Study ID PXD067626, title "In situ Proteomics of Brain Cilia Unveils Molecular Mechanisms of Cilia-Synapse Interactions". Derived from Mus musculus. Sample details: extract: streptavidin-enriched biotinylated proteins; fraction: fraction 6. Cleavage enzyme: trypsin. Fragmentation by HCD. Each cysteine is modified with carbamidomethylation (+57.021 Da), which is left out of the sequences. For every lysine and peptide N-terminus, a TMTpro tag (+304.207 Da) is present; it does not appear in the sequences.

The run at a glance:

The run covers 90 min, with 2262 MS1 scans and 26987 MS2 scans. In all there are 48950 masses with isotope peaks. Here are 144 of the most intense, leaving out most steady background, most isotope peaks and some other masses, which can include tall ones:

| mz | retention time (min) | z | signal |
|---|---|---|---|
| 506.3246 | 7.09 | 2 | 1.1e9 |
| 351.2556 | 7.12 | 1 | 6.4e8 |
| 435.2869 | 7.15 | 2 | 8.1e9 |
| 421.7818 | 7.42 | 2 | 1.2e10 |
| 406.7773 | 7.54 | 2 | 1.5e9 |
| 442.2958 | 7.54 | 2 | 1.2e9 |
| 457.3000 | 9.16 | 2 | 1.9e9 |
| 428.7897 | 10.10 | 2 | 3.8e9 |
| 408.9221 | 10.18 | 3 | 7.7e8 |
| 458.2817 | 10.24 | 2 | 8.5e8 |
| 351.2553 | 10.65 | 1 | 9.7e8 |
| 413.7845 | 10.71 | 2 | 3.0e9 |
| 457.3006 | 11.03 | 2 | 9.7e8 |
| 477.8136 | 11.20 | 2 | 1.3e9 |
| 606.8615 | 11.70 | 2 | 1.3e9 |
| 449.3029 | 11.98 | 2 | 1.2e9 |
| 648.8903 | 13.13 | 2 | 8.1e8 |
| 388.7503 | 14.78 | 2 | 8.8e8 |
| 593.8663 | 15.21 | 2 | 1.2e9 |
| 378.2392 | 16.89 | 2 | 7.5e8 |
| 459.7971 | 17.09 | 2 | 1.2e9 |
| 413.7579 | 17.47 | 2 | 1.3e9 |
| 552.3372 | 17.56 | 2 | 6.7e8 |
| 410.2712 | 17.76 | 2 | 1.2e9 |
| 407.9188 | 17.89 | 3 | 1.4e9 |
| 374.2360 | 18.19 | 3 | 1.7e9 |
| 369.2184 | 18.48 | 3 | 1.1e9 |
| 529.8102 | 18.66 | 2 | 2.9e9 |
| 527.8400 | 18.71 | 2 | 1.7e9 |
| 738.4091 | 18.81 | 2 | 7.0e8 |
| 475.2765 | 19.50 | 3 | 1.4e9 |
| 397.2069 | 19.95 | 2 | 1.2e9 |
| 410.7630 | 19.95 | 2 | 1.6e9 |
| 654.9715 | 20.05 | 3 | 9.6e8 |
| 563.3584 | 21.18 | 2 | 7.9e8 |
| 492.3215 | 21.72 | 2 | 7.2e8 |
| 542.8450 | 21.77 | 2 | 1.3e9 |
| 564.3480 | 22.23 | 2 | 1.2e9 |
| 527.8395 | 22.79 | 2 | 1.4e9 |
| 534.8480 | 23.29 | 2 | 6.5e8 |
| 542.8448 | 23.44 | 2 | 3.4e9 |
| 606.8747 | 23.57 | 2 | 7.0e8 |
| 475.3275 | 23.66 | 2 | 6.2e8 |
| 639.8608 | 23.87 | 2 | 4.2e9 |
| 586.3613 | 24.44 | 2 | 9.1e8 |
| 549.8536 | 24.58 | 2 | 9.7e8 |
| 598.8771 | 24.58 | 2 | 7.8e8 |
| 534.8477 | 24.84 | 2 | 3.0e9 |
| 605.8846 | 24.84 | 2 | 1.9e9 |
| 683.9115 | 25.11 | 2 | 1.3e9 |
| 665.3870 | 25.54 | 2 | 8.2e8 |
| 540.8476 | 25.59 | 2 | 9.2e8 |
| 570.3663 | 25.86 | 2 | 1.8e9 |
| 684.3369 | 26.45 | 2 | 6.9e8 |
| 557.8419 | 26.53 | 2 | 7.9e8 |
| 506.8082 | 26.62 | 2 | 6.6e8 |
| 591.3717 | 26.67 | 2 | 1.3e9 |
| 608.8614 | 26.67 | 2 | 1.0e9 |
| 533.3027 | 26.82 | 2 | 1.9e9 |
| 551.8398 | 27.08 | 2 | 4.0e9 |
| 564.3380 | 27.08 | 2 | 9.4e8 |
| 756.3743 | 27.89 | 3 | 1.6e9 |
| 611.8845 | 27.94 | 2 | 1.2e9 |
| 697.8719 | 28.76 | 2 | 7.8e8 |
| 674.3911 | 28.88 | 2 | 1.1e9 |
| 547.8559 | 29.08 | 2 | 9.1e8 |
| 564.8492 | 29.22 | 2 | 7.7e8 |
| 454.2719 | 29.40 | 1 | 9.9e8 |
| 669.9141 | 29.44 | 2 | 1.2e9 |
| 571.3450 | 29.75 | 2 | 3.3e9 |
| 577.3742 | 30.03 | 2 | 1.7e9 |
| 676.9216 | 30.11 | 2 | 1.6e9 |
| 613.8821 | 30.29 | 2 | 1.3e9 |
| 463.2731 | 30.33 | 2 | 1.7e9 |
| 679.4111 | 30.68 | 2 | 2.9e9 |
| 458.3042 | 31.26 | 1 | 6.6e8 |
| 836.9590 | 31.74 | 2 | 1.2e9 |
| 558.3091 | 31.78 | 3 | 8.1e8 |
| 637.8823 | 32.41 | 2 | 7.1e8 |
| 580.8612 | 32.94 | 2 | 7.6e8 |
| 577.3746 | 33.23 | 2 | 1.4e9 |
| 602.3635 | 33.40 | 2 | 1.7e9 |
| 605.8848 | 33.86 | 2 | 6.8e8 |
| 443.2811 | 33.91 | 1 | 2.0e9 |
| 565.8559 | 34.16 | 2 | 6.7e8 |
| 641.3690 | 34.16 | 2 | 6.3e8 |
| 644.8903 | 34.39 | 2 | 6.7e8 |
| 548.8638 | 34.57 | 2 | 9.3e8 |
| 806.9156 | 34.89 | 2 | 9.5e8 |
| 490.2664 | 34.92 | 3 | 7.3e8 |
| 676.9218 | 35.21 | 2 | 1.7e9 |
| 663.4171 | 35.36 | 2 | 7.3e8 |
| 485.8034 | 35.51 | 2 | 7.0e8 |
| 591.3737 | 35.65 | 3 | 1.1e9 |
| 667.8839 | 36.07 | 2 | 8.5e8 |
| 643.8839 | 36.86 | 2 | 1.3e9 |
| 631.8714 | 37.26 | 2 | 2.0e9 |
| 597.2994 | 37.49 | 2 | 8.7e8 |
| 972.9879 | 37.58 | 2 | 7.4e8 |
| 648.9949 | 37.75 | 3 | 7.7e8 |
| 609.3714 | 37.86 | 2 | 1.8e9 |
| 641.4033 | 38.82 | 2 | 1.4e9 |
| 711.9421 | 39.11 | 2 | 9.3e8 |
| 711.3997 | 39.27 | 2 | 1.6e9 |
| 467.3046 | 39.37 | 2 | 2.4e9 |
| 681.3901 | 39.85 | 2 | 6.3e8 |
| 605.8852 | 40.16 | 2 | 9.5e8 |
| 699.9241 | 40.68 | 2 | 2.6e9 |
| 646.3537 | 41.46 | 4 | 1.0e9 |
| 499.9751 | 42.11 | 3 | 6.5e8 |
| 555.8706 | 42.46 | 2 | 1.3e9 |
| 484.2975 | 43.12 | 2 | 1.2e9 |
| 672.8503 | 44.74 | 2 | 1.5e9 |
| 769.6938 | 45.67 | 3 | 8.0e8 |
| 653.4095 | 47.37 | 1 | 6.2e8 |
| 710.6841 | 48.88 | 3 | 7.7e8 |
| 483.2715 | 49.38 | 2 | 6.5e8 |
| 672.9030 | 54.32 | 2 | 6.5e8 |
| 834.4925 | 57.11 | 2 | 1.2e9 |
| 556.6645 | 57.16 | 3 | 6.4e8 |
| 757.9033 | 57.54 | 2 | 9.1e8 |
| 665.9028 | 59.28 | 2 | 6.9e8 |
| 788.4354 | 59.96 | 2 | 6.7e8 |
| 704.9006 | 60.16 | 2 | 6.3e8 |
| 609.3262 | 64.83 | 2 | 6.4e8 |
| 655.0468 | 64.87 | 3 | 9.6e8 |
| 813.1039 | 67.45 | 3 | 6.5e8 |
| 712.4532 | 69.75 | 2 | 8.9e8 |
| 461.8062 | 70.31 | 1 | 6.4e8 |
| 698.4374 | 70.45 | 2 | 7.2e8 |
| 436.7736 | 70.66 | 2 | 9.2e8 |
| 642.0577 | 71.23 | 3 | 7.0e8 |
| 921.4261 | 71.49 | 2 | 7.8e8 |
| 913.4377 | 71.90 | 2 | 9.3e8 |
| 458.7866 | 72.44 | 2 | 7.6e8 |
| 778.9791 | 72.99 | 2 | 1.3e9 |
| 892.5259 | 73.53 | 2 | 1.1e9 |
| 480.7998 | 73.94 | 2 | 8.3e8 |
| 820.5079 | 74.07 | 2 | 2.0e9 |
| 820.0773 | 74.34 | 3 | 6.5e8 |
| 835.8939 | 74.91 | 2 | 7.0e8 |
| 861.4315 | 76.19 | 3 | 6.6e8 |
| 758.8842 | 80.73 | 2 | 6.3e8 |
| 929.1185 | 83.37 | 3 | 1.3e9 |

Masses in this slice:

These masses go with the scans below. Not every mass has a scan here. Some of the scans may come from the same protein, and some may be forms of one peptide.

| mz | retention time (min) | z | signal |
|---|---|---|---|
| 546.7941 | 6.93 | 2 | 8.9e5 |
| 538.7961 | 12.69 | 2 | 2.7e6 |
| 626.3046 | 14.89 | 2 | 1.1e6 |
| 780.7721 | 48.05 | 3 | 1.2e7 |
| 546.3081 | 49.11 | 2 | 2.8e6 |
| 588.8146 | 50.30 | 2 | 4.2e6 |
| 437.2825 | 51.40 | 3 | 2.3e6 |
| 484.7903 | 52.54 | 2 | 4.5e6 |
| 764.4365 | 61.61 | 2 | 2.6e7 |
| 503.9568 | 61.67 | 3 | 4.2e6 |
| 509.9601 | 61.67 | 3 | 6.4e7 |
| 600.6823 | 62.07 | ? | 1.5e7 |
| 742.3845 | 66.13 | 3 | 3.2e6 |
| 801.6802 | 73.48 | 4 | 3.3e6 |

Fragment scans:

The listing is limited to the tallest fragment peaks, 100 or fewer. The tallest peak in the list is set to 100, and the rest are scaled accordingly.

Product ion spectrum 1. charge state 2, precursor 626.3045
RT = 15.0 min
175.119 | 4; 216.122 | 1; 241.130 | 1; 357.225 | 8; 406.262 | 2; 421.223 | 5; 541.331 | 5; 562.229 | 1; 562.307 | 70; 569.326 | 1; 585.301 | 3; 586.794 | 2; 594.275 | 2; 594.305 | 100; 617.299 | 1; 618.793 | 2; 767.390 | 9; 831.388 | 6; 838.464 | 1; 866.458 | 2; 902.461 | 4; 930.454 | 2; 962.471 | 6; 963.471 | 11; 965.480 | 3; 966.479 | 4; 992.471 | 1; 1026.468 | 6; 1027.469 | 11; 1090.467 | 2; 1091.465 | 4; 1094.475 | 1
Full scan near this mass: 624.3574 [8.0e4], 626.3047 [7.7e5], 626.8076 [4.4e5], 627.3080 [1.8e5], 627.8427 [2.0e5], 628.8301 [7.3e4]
Putative peptide: TYM[+15.9949]DVM[+15.9949]R
Confidence: high
From: Splicing factor 3B subunit 1 (Sf3b1, Q99NB9)
Identified fragments:
175.119: y1
357.225: y3-CH4SO
406.262: b1
421.223: y3
541.331: a2
569.326: b2
594.305: p-CH4SO²⁺
617.299: p-H2O²⁺
767.390: b4-CH4SO
831.388: b4
866.458: b5-CH4SO
902.461: a5
930.454: b5

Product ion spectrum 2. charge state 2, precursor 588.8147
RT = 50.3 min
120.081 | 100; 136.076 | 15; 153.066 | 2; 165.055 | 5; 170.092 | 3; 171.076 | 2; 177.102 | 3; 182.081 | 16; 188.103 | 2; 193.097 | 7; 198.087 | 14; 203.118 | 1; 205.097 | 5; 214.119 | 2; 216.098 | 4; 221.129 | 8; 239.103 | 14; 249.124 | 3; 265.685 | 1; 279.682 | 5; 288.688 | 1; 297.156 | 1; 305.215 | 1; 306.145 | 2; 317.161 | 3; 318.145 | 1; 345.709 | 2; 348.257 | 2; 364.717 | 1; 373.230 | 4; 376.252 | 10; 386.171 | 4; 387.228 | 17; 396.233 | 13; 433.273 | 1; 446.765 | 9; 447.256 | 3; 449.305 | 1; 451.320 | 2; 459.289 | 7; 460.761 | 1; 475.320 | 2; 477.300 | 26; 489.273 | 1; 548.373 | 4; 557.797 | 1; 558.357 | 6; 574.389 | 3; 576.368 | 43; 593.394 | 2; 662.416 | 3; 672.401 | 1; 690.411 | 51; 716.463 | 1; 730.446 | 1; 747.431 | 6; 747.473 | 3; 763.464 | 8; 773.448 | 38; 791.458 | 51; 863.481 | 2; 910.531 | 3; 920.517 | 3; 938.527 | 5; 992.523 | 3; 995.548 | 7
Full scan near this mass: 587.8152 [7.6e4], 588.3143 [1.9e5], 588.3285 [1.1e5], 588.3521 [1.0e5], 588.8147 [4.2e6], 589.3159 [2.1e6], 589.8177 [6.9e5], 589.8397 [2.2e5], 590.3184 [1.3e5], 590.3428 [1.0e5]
Putative peptide: ATVNTFGY
Confidence: very high
From: Splicing factor 3B subunit 1 (Sf3b1, Q99NB9)
Identified fragments:
120.081: imm. F
136.076: imm. Y
177.102: internal-FG-CO
182.081: y1
188.103: internal-NT-CO
198.087: internal-NT-H2O
205.097: internal-FG
214.119: internal-VN
216.098: internal-NT
221.129: internal-TF-CO
239.103: y2
249.124: internal-TF
305.215: whole tag
306.145: internal-TFG
348.257: a1
376.252: b1
386.171: y3
449.305: a2
459.289: b2-H2O
477.300: b2
548.373: a3
558.357: b3-H2O
576.368: b3
662.416: a4
672.401: b4-H2O
690.411: b4
763.464: a5
773.448: b5-H2O
791.458: b5
910.531: a6
920.517: b6-H2O
938.527: b6
995.548: b7

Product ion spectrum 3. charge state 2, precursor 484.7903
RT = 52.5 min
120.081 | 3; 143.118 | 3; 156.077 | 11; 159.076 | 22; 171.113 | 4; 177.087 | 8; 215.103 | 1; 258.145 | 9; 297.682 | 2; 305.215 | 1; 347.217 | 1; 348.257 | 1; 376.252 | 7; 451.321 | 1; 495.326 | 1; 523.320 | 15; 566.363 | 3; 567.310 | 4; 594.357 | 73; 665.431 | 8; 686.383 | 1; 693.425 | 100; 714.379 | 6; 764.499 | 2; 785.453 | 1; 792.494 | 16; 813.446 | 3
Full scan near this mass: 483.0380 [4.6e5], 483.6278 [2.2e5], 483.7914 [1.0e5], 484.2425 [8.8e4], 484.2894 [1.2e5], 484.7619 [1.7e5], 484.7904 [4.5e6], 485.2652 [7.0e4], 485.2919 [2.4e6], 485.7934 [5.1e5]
Putative peptide: AFAVVAS
Confidence: very high
From: Splicing factor 3B subunit 1 (Sf3b1, Q99NB9)
Identified fragments:
120.081: imm. F
143.118: internal-AV-CO
159.076: y2-H2O
171.113: internal-AV
177.087: y2
258.145: y3-H2O
305.215: whole tag
348.257: a1
376.252: b1
495.326: a2
523.320: b2
566.363: a3
594.357: b3
665.431: a4
693.425: b4
764.499: a5
792.494: b5

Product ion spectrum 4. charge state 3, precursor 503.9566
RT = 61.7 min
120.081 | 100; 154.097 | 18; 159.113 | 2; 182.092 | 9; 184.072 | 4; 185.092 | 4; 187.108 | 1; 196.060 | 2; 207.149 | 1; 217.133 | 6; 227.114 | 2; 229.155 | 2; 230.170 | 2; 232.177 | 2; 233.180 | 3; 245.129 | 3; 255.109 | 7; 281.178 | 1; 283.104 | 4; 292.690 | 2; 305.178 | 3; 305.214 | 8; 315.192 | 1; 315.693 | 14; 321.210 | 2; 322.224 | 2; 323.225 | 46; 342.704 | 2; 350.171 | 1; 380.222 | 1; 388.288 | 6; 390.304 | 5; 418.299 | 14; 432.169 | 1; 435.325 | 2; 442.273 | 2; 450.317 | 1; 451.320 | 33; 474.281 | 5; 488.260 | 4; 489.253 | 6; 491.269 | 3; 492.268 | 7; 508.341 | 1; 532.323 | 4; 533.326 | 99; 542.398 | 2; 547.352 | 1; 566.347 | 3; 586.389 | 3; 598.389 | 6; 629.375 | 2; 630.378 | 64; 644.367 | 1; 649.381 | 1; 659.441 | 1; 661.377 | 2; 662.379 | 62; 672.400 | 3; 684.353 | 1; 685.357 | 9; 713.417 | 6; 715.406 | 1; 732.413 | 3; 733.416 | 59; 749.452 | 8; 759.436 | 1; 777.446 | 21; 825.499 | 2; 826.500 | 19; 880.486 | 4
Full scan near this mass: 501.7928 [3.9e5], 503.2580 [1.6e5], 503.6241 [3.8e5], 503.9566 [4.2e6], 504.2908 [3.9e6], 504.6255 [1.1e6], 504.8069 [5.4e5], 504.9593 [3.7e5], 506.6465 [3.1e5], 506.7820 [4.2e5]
Putative peptide: LDPFAD[-18.0106]GGK
Confidence: high
From: Splicing factor 3B subunit 1 (Sf3b1, Q99NB9)
Identified fragments:
120.081: imm. F
217.133: internal-PF-CO
245.129: internal-PF
283.104: internal-AD[-18.0106]GG
305.214: whole tag
390.304: a1
418.299: b1
451.320: y1
508.341: y2
533.326: b2
547.352: y3-H2O
630.378: b3
644.367: y4-H2O
662.379: y4
715.406: y5-H2O
733.416: y5
749.452: a4
759.436: b4-H2O
777.446: b4
880.486: y6

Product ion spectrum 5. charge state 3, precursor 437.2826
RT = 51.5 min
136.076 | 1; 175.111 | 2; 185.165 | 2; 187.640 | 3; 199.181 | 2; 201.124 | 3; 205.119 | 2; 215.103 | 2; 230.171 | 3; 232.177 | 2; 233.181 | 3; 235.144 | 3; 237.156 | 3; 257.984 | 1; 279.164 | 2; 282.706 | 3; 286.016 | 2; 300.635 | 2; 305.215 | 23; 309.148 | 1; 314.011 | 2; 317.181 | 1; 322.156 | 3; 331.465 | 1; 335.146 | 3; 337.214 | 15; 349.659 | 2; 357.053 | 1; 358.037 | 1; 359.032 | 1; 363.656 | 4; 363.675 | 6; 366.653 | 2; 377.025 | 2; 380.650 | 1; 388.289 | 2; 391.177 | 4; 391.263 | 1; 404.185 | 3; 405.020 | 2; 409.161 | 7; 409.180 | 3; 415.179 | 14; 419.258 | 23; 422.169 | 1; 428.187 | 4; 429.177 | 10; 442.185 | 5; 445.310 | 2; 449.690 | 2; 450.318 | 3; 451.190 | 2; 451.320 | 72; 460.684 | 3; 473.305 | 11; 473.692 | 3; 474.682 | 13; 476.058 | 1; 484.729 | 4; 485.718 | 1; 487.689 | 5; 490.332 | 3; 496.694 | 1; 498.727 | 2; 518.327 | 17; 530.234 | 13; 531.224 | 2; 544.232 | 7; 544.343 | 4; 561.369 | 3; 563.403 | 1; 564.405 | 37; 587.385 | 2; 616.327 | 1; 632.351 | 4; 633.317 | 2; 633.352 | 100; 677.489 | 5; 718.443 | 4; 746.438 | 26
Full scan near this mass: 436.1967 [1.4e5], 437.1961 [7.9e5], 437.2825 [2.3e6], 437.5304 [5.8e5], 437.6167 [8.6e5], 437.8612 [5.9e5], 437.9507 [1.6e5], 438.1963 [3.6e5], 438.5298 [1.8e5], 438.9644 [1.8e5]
Putative peptide: GGVDILK
Confidence: high
From: Teashirt homolog 1 (Tshz1, Q5DTH5)
Identified fragments:
215.103: internal-VD
282.706: y2²⁺
305.215: whole tag
391.263: a2
419.258: b2
451.320: y1
490.332: a3
518.327: b3
564.405: y2
633.352: b4
677.489: y3
718.443: a5
746.438: b5

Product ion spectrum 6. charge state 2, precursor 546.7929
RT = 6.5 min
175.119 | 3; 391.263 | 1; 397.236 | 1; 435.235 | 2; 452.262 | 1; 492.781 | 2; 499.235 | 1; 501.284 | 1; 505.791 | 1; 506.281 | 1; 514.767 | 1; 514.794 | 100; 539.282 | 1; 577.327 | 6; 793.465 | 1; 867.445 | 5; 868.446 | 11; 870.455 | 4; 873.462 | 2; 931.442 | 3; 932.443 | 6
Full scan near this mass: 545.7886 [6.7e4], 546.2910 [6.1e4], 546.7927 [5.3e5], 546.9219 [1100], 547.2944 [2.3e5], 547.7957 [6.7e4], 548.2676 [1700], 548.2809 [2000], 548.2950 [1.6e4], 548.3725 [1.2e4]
Putative peptide: NGTPPM[+15.9949]R
Confidence: high
From: Splicing factor 3B subunit 1 (Sf3b1, Q99NB9)
Identified fragments:
175.119: y1
391.263: a1
452.262: y4-CH4SO
499.235: y4-NH3
514.794: p-CH4SO²⁺
577.327: b3

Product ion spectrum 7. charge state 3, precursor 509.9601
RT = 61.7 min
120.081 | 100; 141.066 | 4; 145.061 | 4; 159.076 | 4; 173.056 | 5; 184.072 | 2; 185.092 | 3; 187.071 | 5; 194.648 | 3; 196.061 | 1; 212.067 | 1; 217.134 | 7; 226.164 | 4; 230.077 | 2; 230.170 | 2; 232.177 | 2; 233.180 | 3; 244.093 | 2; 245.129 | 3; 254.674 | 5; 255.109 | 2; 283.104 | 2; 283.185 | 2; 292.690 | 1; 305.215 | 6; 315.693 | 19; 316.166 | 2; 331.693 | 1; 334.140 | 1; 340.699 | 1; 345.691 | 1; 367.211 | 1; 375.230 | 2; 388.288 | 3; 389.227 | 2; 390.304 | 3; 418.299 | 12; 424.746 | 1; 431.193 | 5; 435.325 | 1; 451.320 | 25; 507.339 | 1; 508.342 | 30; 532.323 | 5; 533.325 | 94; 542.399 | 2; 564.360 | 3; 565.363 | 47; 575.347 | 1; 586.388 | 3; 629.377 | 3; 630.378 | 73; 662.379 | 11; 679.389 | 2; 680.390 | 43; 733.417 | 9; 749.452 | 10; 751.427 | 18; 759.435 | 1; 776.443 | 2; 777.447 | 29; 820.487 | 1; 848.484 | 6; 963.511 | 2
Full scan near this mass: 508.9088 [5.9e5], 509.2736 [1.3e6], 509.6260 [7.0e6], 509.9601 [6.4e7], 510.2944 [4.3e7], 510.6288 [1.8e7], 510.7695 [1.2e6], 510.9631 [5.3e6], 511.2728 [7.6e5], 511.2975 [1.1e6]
Relative to scan 4, this peptide measures about 18.01 Da heavier. Recurring here: scan 4's b1, b2, b3, b4, y1 and y2. Shifted by that mass: scan 4's y4 to 680.390, y5 to 751.427.
Putative peptide: LDPFADGGK
Confidence: very high
From: Splicing factor 3B subunit 1 (Sf3b1, Q99NB9)
Identified fragments:
120.081: imm. F
145.061: internal-DG-CO
159.076: internal-AD-CO
173.056: internal-DG
187.071: internal-AD
217.134: internal-PF-CO
226.164: y1²⁺
230.077: internal-DGG
244.093: internal-ADG
245.129: internal-PF
254.674: y2²⁺
283.185: y3²⁺
305.215: whole tag
316.166: internal-PFA
331.693: y4-H2O²⁺
334.140: internal-FAD
340.699: y4²⁺
367.211: y5-H2O²⁺
390.304: a1
418.299: b1
431.193: internal-DPFA
451.320: y1
508.342: y2
533.325: b2
565.363: y3
630.378: b3
662.379: y4-H2O
680.390: y4
733.417: y5-H2O
749.452: a4
751.427: y5
759.435: b4-H2O
777.447: b4
820.487: a5
848.484: b5
963.511: b6

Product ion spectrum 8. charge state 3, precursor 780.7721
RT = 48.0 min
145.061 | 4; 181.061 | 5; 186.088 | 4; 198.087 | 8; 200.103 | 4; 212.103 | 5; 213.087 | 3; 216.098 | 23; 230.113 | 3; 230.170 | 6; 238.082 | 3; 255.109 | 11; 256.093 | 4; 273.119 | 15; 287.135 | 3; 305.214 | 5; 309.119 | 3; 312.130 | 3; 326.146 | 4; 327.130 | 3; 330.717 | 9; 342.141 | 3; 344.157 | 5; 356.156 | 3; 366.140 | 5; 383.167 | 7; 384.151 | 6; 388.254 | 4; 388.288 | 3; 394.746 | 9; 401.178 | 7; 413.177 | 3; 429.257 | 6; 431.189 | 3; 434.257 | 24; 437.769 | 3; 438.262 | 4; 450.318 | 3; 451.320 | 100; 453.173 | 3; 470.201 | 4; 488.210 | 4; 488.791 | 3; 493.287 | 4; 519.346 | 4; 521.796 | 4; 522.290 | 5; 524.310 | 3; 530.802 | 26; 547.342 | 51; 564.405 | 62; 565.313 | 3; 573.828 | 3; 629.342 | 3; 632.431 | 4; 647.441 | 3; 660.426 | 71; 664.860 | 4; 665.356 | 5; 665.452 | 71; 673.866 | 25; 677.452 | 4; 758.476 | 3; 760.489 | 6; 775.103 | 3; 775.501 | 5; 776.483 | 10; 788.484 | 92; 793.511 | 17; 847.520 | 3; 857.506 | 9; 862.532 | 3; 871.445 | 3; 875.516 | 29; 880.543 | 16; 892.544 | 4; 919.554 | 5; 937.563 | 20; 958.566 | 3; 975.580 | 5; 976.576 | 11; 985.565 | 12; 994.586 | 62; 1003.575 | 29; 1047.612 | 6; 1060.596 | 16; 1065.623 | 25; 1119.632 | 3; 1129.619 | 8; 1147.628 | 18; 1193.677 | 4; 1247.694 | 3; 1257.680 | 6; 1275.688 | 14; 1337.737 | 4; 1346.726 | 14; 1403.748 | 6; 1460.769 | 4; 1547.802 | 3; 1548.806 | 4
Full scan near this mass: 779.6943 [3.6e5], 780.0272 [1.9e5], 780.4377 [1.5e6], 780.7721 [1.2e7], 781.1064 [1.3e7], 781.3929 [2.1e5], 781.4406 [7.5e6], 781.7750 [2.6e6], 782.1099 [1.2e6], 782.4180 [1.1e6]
Putative peptide: ELLQSQGSQAGGSQTLK
Confidence: very high
From: Septin-6 (Septin6, Q9R1T4)
Identified fragments:
145.061: internal-GS
186.088: internal-QG
198.087: internal-QS-H2O
200.103: internal-QA
212.103: internal-QT-H2O
216.098: internal-QS
230.113: internal-QT
255.109: internal-SQG-H2O
273.119: internal-SQG
287.135: internal-SQA
305.214: whole tag
326.146: internal-QSQ-H2O
344.157: internal-QSQ
388.254: y4-H2O²⁺
401.178: internal-QSQG
434.257: b1
451.320: y1
488.791: y7-H2O²⁺
519.346: a2
524.310: y8-H2O²⁺
547.342: b2
564.405: y2
632.431: a3
647.441: y3-H2O
660.426: b3
665.452: y3
760.489: a4
775.103: p-NH3³⁺
775.501: y4-H2O
776.483: y4-NH3
788.484: b4
793.511: y4
847.520: a5
857.506: b5-H2O
862.532: y5-H2O
875.516: b5
880.543: y5
919.554: y6-H2O
937.563: y6
975.580: a6
976.576: y7-H2O
985.565: b6-H2O
994.586: y7
1003.575: b6
1047.612: y8-H2O
1060.596: b7
1065.623: y8
1119.632: a8
1129.619: b8-H2O
1147.628: b8
1193.677: y9
1247.694: a9
1257.680: b9-H2O
1275.688: b9
1337.737: y11
1346.726: b10
1403.748: b11
1460.769: b12
1547.802: b13
1548.806: b13+i

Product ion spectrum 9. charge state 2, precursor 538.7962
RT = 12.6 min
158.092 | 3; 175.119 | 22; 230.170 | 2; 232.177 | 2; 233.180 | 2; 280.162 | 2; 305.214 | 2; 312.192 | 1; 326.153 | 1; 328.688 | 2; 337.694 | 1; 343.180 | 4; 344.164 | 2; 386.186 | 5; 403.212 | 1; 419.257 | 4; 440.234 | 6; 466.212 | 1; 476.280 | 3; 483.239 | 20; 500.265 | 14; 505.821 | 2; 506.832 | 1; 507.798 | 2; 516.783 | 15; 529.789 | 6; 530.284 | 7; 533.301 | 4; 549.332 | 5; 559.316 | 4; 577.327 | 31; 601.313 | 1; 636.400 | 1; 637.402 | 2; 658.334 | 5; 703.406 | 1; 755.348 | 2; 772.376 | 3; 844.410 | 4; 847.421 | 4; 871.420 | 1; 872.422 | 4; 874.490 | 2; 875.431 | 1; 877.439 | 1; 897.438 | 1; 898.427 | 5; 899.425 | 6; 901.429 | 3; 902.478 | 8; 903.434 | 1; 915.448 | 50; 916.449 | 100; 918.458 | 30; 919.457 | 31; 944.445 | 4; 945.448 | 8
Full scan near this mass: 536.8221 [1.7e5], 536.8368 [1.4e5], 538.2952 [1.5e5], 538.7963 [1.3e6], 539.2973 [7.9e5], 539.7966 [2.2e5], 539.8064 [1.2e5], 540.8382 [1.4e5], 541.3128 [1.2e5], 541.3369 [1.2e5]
Putative peptide: NGTPPMR
Confidence: very high
From: Splicing factor 3B subunit 1 (Sf3b1, Q99NB9)
Identified fragments:
158.092: y1-NH3
175.119: y1
305.214: whole tag
326.153: internal-PPM
386.186: y3-NH3
403.212: y3
419.257: b1
476.280: b2
483.239: y4-NH3
500.265: y4
529.789: p-H2O²⁺
530.284: p-NH3²⁺
549.332: a3
559.316: b3-H2O
577.327: b3
601.313: y5
658.334: y6
902.478: b6

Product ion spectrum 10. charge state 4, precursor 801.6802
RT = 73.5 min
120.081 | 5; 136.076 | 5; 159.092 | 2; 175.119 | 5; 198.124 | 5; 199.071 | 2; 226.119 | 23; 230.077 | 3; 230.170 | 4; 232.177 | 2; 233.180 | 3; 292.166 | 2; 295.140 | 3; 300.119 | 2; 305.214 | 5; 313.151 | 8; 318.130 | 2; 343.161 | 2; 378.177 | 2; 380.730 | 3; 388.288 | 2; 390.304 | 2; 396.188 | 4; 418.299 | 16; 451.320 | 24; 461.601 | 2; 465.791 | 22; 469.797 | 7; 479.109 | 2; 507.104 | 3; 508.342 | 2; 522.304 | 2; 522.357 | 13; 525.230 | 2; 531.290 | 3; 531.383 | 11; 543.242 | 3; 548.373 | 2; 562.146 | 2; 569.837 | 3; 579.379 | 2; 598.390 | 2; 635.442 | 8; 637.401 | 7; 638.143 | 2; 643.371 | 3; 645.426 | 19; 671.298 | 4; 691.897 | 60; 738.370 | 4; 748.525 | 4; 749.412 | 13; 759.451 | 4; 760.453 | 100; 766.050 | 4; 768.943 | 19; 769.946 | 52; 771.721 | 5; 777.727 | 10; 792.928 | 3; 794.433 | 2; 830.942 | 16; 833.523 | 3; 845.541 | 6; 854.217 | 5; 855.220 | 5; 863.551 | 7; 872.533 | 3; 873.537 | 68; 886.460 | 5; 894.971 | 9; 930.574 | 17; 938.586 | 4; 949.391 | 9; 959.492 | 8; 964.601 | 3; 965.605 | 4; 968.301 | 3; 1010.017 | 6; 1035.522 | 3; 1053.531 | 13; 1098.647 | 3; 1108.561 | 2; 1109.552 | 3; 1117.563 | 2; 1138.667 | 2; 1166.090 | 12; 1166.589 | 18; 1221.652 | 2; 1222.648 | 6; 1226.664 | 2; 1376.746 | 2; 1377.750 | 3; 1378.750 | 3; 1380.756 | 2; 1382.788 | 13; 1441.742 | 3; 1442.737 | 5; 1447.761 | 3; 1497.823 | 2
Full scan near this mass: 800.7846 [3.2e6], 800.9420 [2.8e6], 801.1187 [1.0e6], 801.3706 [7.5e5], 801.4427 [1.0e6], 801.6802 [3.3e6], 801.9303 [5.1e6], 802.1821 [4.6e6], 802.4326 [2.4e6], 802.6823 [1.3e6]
Putative peptide: LLNDIPQSTEQYDPFAEHRPPK
Confidence: very high
From: Splicing factor 3B subunit 1 (Sf3b1, Q99NB9)
Identified fragments:
120.081: imm. F
136.076: imm. Y
198.124: internal-PQ-CO
226.119: internal-PQ
230.077: internal-ND
295.140: internal-PQS-H2O
300.119: internal-STE-H2O
305.214: whole tag
313.151: internal-PQS
318.130: internal-STE
343.161: internal-LND
390.304: a1
418.299: b1
451.320: y1
461.601: y9³⁺
469.797: y5²⁺
531.383: b2
543.242: internal-PQSTE
548.373: y2
569.837: y7²⁺
643.371: y8²⁺
645.426: b3
671.298: internal-PQSTEQ
691.897: y9²⁺
738.370: internal-PFAEHR
749.412: y10²⁺
760.453: b4
777.727: y17³⁺
830.942: y11²⁺
845.541: a5
873.537: b5
886.460: y12-NH3²⁺
894.971: y12²⁺
938.586: y5
959.492: y13²⁺
1010.017: y14²⁺
1053.531: y15²⁺
1098.647: b7
1108.561: y16-H2O²⁺
1117.563: y16²⁺
1138.667: y7
1166.090: y17²⁺
1166.589: y17²⁺+i
1382.788: y9
1497.823: y10

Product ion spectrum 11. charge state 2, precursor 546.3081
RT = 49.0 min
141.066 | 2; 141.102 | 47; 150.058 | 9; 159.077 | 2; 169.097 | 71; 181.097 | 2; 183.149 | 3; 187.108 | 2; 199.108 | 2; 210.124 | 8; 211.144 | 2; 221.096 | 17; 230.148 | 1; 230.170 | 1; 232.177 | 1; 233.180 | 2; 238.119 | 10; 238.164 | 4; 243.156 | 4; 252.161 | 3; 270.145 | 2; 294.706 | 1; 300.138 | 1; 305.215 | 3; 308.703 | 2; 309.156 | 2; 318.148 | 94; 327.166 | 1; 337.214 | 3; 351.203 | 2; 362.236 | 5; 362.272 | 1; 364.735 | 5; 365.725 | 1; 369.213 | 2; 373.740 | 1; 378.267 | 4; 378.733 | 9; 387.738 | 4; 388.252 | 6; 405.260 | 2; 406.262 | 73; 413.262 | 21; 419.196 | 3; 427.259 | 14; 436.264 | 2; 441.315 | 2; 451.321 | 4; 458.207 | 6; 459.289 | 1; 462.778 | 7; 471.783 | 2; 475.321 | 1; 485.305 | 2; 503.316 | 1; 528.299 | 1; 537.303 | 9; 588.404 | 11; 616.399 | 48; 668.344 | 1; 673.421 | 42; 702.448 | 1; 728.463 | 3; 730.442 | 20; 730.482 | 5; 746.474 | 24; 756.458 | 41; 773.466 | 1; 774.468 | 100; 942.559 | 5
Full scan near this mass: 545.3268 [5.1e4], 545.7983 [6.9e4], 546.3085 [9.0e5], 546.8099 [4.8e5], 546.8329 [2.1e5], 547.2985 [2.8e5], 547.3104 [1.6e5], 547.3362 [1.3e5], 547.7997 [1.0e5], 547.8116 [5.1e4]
Putative peptide: TPIGTPAM
Confidence: very high
From: Splicing factor 3B subunit 1 (Sf3b1, Q99NB9)
Identified fragments:
141.066: internal-GT-H2O
141.102: internal-PA-CO
150.058: y1
159.077: internal-GT
169.097: internal-PA
181.097: internal-TP-H2O
183.149: internal-PI-CO
199.108: internal-TP
211.144: internal-PI
221.096: y2
270.145: internal-TPA
300.138: y3-H2O
305.215: whole tag
318.148: y3
327.166: internal-GTPA
369.213: internal-PIGT
378.267: a1
406.262: b1
419.196: y4
458.207: y5-H2O
475.321: a2
485.305: b2-H2O
503.316: b2
537.303: p-H2O²⁺
588.404: a3
616.399: b3
668.344: y7-H2O
673.421: b4
746.474: a5
756.458: b5-H2O
774.468: b5
942.559: b7

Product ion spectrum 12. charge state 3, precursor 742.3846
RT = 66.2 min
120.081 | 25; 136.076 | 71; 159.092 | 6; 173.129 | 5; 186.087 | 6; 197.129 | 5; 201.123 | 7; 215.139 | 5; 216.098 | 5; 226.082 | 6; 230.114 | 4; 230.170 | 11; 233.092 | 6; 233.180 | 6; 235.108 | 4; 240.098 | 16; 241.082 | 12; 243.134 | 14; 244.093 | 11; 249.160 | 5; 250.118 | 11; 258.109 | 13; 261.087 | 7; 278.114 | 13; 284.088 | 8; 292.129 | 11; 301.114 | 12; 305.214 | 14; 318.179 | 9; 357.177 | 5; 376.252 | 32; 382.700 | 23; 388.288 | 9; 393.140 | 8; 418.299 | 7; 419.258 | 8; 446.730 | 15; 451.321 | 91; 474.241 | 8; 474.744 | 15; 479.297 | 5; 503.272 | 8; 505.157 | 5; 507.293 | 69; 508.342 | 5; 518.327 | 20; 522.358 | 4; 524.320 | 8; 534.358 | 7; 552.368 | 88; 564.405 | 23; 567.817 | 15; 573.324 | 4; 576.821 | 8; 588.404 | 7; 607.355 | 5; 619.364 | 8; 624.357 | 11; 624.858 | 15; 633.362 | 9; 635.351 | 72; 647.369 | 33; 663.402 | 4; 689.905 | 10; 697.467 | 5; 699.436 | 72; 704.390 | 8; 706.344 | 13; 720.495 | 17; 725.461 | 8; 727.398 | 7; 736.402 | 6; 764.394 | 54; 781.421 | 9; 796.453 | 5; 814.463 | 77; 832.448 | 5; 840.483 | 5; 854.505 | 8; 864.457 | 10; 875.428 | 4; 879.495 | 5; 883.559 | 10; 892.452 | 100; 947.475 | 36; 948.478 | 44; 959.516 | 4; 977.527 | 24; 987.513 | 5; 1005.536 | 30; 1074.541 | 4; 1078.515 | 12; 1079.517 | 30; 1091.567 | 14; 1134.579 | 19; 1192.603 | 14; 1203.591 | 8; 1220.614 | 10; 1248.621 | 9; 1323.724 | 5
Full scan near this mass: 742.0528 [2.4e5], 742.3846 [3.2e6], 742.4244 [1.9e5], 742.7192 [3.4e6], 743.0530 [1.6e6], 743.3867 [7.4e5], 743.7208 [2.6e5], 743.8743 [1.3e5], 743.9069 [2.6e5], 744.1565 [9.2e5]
Putative peptide: AMQEQLENYDFTK
Confidence: very high
From: EH domain-containing protein 4 (Ehd4, Q9EQP2)
Identified fragments:
120.081: imm. F
136.076: imm. Y
215.139: internal-LE-CO
216.098: internal-EN-CO
226.082: internal-EN-H2O
230.114: internal-QE-CO
240.098: internal-QE-H2O
243.134: internal-LE
244.093: internal-EN
250.118: internal-NY-CO
258.109: internal-QE
278.114: internal-NY
305.214: whole tag
357.177: internal-LEN
376.252: b1
393.140: internal-NYD
451.321: y1
479.297: a2
507.293: b2
534.358: y2-H2O
552.368: y2
607.355: a3
635.351: b3
699.436: y3
736.402: a4
764.394: b4
796.453: y4-H2O
814.463: y4
864.457: a5
875.428: b5-NH3
892.452: b5
959.516: y5-H2O
977.527: y5
1005.536: b6
1074.541: y6-NH3
1091.567: y6
1134.579: b7
1203.591: y7-NH3
1220.614: y7
1248.621: b8

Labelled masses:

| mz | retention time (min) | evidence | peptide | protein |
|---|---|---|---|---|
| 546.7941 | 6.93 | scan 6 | NGTPPM[+15.9949]R | Sf3b1 |
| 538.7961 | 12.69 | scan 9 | NGTPPMR | Sf3b1 |
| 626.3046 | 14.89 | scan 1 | TYM[+15.9949]DVM[+15.9949]R | Sf3b1 |
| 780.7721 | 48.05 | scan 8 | ELLQSQGSQAGGSQTLK | Septin6 |
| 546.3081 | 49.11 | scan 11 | TPIGTPAM | Sf3b1 |
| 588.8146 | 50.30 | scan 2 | ATVNTFGY | Sf3b1 |
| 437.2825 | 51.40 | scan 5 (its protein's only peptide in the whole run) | GGVDILK | Tshz1 (rests on one peptide) |
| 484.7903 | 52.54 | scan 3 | AFAVVAS | Sf3b1 |
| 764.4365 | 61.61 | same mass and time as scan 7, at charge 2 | LDPFADGGK | Sf3b1 |
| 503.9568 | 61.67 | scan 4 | LDPFAD[-18.0106]GGK | Sf3b1 |
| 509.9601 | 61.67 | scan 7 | LDPFADGGK | Sf3b1 |
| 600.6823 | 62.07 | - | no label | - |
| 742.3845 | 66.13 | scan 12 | AMQEQLENYDFTK | Ehd4 |
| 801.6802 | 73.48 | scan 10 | LLNDIPQSTEQYDPFAEHRPPK | Sf3b1 |

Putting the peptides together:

- Scans 1, 2, 3, 4, 6, 7, 9, 10 and 11: 7 peptides of Splicing factor 3B subunit 1 (Sf3b1, Q99NB9). These scans cover residues 90-111, 133-141, 151-157, 358-365, 506-512, 631-637 and 1076-1083 of its 1304 residues.